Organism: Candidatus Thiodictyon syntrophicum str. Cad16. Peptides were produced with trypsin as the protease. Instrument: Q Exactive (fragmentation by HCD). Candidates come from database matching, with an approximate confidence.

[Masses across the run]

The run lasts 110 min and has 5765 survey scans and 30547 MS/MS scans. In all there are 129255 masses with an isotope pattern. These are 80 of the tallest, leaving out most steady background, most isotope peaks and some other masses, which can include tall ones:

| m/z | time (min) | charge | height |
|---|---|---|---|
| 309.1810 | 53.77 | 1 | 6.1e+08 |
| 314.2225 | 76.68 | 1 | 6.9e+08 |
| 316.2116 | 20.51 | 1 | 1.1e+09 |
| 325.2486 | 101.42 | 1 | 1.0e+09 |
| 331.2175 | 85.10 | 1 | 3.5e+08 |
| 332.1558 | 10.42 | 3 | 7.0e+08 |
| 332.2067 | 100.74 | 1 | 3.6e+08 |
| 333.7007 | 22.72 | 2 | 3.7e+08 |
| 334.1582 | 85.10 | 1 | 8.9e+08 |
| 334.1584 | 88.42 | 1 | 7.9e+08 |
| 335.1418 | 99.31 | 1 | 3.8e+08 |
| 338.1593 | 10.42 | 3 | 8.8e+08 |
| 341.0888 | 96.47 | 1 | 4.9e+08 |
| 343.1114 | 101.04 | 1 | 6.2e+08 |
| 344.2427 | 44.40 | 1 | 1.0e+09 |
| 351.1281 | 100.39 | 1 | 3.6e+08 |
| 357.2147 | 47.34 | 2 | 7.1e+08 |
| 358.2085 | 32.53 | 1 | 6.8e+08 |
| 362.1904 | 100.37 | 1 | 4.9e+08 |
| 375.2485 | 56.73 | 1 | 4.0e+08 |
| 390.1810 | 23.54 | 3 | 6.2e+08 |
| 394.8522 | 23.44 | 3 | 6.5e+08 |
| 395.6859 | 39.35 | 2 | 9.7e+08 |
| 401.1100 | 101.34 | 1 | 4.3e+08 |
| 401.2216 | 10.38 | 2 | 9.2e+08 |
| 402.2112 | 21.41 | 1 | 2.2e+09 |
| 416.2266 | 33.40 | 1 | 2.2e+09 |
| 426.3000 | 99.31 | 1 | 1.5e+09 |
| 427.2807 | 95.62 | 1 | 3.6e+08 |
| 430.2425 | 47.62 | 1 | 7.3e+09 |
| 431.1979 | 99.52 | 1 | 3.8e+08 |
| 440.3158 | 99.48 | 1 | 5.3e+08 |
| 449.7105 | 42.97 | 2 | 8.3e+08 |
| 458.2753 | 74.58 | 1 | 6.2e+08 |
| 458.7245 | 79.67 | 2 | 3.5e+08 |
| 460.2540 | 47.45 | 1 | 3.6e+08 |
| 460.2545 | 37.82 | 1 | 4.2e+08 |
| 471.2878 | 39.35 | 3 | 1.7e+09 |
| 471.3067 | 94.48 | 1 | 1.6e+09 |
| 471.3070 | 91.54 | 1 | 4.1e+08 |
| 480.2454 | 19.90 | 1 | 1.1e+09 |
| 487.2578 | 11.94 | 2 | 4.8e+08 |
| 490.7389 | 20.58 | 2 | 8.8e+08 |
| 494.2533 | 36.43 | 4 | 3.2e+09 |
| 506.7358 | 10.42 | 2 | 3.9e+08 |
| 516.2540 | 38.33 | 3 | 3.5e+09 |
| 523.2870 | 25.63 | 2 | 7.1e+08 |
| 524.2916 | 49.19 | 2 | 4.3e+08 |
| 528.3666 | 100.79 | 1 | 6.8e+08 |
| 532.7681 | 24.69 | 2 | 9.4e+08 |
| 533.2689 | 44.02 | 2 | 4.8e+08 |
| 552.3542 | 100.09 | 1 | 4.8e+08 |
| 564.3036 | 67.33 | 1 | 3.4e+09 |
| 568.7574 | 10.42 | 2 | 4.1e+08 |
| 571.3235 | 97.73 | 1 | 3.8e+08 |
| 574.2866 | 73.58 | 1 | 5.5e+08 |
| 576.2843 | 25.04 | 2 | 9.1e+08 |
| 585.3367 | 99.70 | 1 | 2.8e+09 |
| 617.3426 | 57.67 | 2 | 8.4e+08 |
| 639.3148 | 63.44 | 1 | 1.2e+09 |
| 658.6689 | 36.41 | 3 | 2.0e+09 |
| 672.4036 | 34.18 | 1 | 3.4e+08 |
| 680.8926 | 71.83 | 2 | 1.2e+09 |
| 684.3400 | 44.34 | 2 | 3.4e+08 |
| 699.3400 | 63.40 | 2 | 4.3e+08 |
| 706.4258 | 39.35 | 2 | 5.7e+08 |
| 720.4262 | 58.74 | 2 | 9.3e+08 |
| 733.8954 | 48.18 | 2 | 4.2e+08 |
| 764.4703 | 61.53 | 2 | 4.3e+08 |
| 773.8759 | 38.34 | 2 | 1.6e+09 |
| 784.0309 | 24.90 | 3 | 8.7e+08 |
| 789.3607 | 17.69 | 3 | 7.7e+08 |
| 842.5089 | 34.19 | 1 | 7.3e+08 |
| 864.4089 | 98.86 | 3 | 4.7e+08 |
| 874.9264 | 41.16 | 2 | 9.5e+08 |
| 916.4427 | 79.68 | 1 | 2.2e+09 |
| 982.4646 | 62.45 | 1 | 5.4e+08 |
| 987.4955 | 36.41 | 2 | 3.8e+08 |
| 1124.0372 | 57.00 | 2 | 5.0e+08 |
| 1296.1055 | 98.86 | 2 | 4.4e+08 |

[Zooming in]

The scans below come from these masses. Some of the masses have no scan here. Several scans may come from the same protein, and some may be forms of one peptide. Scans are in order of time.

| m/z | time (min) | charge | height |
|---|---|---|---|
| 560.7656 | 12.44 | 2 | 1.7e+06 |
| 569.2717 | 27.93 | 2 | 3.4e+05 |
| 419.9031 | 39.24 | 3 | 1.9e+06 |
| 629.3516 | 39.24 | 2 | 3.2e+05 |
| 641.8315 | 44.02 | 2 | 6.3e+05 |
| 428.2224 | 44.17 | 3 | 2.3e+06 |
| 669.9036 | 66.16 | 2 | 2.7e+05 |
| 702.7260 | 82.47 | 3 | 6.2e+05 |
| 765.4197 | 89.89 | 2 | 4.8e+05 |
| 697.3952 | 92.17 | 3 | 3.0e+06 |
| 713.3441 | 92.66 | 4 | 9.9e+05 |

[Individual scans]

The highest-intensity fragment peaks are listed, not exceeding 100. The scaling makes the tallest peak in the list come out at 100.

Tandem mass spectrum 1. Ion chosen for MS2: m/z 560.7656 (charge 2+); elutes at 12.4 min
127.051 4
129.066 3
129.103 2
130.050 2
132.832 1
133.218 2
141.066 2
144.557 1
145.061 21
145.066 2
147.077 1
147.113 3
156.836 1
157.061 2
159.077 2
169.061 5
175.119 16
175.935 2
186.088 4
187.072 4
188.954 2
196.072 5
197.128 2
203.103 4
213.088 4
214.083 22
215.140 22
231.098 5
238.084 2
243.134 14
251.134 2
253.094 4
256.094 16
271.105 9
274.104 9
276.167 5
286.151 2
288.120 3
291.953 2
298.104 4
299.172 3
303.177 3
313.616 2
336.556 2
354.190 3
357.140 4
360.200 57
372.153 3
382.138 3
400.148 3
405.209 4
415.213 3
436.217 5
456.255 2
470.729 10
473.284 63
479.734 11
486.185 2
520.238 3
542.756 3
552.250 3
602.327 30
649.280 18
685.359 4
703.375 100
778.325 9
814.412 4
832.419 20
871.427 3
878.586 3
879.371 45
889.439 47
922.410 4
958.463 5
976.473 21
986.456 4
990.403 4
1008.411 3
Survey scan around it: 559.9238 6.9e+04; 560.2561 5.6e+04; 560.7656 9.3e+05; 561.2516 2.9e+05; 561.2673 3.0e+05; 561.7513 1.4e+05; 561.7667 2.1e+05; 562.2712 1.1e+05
Ranking:
1. GSSGETELGQR (confidence 99%)
Fragment ions: b2-18 127.051; b2 145.061; int GE-28 159.077; int GE-18 169.061; y1 175.119; int GQ 186.088; int GE 187.072; int ET-28 203.103; int ET-18 213.088; b3-18 214.083; int ET 231.098; int SGE-18 256.094; b4-18 271.105; int SGE 274.104; y2-17 286.151; int GET 288.120; int LGQ 299.172; y2 303.177; y3 360.200; b5-18 400.148; y8-18^2 436.217; y4-17 456.255; y4 473.284; y9-18^2 479.734; prec-17^2 552.250; y5 602.327; y6-18 685.359; y6 703.375; y7-18 814.412; y7 832.419; y8-18 871.427; y8 889.439; y9-18 958.463; y9 976.473
Probably co-isolated: LETEEDETR (2+), giving b2 243.134; y2 276.167; y3 405.209; y4 520.238; y5 649.280; y6 778.325; y7 879.371; y8 1008.411

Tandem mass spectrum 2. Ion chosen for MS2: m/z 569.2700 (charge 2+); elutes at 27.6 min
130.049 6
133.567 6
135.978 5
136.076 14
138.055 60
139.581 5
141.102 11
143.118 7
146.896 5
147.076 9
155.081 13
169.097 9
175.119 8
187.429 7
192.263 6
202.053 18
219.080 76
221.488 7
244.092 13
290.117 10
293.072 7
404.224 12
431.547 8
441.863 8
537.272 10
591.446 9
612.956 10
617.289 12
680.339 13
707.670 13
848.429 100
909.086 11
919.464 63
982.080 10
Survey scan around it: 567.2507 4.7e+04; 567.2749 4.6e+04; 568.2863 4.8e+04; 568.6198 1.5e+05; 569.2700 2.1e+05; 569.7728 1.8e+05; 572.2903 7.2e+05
Ranking:
1. AM[Oxidation]APAFESAAR (confidence 99%)
Fragment ions: int AP-28 141.102; b2-64 155.081; int AP 169.097; y1 175.119; b2 219.080; b3 290.117; y4 404.224; prec-64^2 537.272; y6 680.339; y8 848.429; y9 919.464

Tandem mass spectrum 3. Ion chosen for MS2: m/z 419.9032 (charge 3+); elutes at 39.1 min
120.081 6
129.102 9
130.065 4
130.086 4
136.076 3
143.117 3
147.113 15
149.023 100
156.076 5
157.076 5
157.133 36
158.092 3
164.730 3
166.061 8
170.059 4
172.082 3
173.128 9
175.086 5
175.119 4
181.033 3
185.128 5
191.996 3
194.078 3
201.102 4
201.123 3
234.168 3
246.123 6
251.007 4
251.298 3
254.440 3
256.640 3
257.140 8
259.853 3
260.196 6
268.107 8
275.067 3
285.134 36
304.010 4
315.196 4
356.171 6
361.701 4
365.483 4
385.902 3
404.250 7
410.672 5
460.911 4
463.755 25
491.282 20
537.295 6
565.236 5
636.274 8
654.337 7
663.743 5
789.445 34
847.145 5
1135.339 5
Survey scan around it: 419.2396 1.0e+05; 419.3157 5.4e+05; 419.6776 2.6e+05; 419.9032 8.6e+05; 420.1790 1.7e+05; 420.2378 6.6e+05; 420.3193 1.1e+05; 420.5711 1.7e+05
Ranking:
1. AIFHANISGSLK (confidence 99%)
Fragment ions: immonium F 120.081; y1-18 129.102; y1-17 130.086; y1 147.113; a2 157.133; b2 185.128; y2 260.196; int FHA 356.171; y4 404.250; y9^2 463.755; y5 491.282; y10^2 537.295; b6 654.337; y8 789.445

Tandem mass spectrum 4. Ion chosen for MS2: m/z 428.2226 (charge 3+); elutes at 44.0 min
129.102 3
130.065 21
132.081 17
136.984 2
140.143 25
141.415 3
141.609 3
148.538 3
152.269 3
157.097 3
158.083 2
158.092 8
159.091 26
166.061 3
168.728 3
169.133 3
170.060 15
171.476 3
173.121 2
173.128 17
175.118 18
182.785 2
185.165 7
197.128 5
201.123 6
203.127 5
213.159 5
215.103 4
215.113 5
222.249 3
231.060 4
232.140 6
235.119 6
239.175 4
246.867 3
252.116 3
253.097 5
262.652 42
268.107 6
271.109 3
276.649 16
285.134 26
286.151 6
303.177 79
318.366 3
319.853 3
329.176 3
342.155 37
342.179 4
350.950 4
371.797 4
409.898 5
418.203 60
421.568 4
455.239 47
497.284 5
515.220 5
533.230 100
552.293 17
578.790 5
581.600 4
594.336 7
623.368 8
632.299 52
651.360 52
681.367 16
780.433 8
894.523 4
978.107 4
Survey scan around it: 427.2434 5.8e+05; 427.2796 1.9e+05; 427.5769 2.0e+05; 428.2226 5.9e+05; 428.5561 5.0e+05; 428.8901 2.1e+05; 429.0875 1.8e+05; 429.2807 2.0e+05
Ranking:
1. FHGLPVVDDAGR (confidence 99%)
Fragment ions: y1-17 158.092; int PV-28 169.133; y1 175.118; int PV 197.128; int VD 215.103; y2-17 215.113; int DD 231.060; y2 232.140; b5^2 276.649; b2 285.134; y3-17 286.151; y3 303.177; b3 342.155; y4 418.203; b4 455.239; y5-18 515.220; y5 533.230; b5 552.293; a6 623.368; y6 632.299; b6 651.360

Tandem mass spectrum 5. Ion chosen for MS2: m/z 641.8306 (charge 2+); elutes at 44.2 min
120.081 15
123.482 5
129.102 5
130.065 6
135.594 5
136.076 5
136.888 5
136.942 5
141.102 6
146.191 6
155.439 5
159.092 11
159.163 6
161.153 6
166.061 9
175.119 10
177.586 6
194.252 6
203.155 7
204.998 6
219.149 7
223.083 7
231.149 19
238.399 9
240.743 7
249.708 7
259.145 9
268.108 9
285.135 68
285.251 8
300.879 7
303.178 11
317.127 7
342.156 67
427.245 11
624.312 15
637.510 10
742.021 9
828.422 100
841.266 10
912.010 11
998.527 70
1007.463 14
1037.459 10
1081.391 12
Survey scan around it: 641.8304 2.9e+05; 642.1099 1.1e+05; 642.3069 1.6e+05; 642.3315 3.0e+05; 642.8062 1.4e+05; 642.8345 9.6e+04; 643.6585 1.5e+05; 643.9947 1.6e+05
Same neutral mass as scan 4, in a different charge state and at about the same time. Recurring here: scan 4's b2, b3, y1 and y3.
Ranking:
1. FHGLPVVDDAGR (confidence 90%)
Fragment ions: immonium F 120.081; y1 175.119; b2 285.135; y3 303.178; b3 342.156; y8 828.422; y10 998.527

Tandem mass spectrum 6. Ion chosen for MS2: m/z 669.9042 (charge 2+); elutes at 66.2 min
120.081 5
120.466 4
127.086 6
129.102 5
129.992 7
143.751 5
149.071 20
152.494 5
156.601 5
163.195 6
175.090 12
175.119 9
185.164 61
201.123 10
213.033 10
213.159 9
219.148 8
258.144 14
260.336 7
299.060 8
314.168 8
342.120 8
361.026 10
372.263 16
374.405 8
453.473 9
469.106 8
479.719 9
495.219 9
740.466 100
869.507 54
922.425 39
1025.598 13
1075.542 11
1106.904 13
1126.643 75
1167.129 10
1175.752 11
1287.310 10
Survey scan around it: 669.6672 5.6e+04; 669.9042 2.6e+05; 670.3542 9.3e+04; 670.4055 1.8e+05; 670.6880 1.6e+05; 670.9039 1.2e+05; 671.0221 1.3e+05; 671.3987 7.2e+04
Ranking:
1. IVTGVEPIIIER (confidence 90%)
Fragment ions: y1 175.119; a2 185.164; int VT 201.123; b2 213.159; int VTG 258.144; y6 740.466; y7 869.507; y9 1025.598; y10 1126.643

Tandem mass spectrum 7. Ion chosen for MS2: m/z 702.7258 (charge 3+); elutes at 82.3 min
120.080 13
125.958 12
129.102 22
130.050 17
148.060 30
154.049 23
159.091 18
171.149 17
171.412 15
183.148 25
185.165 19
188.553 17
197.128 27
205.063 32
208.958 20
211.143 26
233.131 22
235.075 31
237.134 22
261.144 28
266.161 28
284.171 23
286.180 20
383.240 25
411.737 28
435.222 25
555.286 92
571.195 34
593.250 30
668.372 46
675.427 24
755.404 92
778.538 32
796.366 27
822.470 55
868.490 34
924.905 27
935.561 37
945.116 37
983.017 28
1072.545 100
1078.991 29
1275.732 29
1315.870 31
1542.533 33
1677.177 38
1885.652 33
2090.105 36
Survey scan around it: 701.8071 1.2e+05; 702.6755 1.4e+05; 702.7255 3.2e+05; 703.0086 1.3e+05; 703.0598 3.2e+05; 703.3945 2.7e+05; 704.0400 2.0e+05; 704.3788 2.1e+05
Ranking:
1. IPVVENGLLVGM[Oxidation]LSLGDVHK (confidence 99%)
Fragment ions: y1-18 129.102; a2 183.148; b2 211.143; y2-18 266.161; y2 284.171; y3 383.240; y5 555.286; y6 668.372; y7 755.404; b8 822.470; y8 868.490; b9 935.561; y10 1072.545

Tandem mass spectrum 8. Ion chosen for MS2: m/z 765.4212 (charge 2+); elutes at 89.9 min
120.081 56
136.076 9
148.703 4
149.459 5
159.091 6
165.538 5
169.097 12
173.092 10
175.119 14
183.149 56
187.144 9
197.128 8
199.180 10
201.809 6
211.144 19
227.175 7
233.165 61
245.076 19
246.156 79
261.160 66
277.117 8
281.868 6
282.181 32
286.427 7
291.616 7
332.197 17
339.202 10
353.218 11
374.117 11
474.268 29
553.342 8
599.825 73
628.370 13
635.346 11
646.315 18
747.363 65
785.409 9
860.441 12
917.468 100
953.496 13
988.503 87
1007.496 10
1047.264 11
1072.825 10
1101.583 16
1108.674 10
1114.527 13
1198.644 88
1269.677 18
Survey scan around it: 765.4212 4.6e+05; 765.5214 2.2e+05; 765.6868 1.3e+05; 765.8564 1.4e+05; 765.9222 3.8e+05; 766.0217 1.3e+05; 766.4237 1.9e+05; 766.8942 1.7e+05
Ranking:
1. FLAPLAGLTGDLDAR (confidence 99%)
Fragment ions: immonium F 120.081; int AP 169.097; y1 175.119; int PL-28 183.149; int PL 211.144; a2 233.165; y2 246.156; b2 261.160; int LAP 282.181; b3 332.197; int PLAG 339.202; int APLA 353.218; y4 474.268; y12^2 599.825; y13^2 635.346; y6 646.315; y7 747.363; y8 860.441; y9 917.468; y10 988.503; y11 1101.583; y12 1198.644; y13 1269.677

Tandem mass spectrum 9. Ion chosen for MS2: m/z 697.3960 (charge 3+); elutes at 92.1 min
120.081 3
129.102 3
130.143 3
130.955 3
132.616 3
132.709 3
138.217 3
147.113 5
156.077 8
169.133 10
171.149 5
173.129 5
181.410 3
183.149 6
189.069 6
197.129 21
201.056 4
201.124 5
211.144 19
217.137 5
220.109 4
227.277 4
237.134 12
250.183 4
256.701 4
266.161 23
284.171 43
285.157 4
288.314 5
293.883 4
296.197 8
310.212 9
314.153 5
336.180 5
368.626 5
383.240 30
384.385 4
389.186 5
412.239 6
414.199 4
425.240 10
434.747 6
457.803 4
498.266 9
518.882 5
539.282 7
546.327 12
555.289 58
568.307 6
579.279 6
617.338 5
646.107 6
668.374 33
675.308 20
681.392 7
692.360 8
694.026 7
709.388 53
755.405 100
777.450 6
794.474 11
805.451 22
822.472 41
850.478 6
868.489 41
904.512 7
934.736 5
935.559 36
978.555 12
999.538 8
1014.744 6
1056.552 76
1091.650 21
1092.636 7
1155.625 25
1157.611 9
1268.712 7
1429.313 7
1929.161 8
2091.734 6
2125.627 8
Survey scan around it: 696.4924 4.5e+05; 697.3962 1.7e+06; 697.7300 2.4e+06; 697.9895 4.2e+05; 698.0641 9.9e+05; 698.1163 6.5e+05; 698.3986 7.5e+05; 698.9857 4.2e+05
Relative to scan 7, this peptide measures about 15.99 Da lighter. Shared peaks include that scan's b8, b9, y2, y3, y5, y6, y7 and y8. Moved by the same mass: scan 7's y10 to 1056.552.
Ranking:
1. IPVVENGLLVGMLSLGDVHK (confidence 98%)
Fragment ions: y1-18 129.102; y1 147.113; int PV-28 169.133; int LS-28 173.129; a2 183.149; int GM 189.069; int PV 197.129; int LS 201.124; b2 211.144; int VH 237.134; y2-18 266.161; y2 284.171; int NGL 285.157; int PVV 296.197; b3 310.212; y3 383.240; int GMLS 389.186; int ENGL 414.199; int PVVE 425.240; y8^2 434.747; y4 498.266; int PVVEN 539.282; y5 555.289; y6 668.374; a7 681.392; b7-17 692.360; b7 709.388; y7 755.405; a8 794.474; b8-17 805.451; b8 822.472; y8-18 850.478; y8 868.489; b9 935.559; y9 999.538; y10 1056.552; b11 1091.650; y11 1155.625; y12 1268.712

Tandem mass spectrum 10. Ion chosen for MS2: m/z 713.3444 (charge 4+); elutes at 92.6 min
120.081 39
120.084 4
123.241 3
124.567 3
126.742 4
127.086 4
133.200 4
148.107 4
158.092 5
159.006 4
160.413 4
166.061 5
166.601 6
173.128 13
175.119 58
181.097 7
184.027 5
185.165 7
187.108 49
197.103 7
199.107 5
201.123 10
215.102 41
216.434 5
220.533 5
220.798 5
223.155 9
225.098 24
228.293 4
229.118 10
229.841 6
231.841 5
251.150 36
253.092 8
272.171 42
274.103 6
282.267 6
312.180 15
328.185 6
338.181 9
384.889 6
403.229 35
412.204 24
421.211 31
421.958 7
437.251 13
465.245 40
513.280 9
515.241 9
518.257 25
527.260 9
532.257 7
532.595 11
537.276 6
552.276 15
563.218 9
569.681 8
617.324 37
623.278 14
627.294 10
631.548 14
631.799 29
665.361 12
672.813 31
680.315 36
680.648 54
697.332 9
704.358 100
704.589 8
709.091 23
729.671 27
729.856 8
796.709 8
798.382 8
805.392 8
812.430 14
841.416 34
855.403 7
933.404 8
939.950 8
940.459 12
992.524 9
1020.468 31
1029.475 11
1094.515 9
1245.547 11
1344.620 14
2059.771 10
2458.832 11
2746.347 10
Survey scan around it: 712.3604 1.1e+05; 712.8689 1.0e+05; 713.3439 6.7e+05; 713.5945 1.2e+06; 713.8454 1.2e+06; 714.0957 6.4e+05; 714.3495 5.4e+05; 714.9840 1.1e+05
Ranking:
1. DVLHSLFPTMDHLVSEGMHSVDLDR (confidence 99%)
Fragment ions: immonium F 120.081; y1-17 158.092; int SL-28 173.128; y1 175.119; int PT-18 181.097; a2 187.108; int HS-28 197.103; int PT 199.107; int SL 201.123; b2 215.102; int LH-28 223.155; int HS 225.098; int DL 229.118; int LH 251.150; int DH 253.092; int SEG 274.103; b3 328.185; int LHS 338.181; y3 403.229; y7-18^2 412.204; y7^2 421.211; a4 437.251; b4 465.245; y9^2 515.241; y4 518.257; y14^3 532.257; y14^3 13C 532.595; b5 552.276; y5 617.324; y11^2 623.278; y22^4 631.548; y22^4 13C 631.799; b6 665.361; y12^2 672.813; y18^3 680.315; y18^3 13C 680.648; b12^2 697.332; y6 704.358; prec-17^4 709.091; b7 812.430; y7 841.416; y15^2 855.403; b17^2 939.950; b17^2 13C 940.459; b9-18 992.524; y9 1029.475; y11 1245.547; y12 1344.620

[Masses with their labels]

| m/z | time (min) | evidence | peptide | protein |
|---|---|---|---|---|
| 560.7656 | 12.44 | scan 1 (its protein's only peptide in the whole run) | GSSGETELGQR | Uncharacterized protein (A0A2K8U9A5) (rests on one peptide) |
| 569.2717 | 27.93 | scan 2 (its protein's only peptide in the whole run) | AM[Oxidation]APAFESAAR | Thioredoxin TrxC (A0A2K8U5X9) (rests on one peptide) |
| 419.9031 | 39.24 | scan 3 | AIFHANISGSLK | Signal transduction protein (A0A2K8UC73) |
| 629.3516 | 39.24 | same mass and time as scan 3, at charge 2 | AIFHANISGSLK | Signal transduction protein (A0A2K8UC73) |
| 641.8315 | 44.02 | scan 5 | FHGLPVVDDAGR | Signal transduction protein (A0A2K8UC73) |
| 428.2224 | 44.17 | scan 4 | FHGLPVVDDAGR | Signal transduction protein (A0A2K8UC73) |
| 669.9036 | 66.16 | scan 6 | IVTGVEPIIIER | Phage tail protein (A0A2K8U9F1) |
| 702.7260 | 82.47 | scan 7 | IPVVENGLLVGM[Oxidation]LSLGDVHK | Signal transduction protein (A0A2K8UC73) |
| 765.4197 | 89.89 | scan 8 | FLAPLAGLTGDLDAR | Phage tail protein (A0A2K8U9F1) |
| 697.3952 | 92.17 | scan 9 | IPVVENGLLVGMLSLGDVHK | Signal transduction protein (A0A2K8UC73) |
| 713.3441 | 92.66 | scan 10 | DVLHSLFPTMDHLVSEGMHSVDLDR | Signal transduction protein (A0A2K8UC73) |

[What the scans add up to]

- Scans 3, 4, 5, 7, 9 and 10: 4 peptides of Signal transduction protein (THSYN_20600, A0A2K8UC73, Candidatus Thiodictyon). These scans cover residues 32-43, 52-76 and 121-152 of its 154 residues.
- Scans 6 and 8: 2 peptides of Phage tail protein (THSYN_15380, A0A2K8U9F1, Candidatus Thiodictyon). These scans cover residues 525-539 and 603-614 of its 765 residues.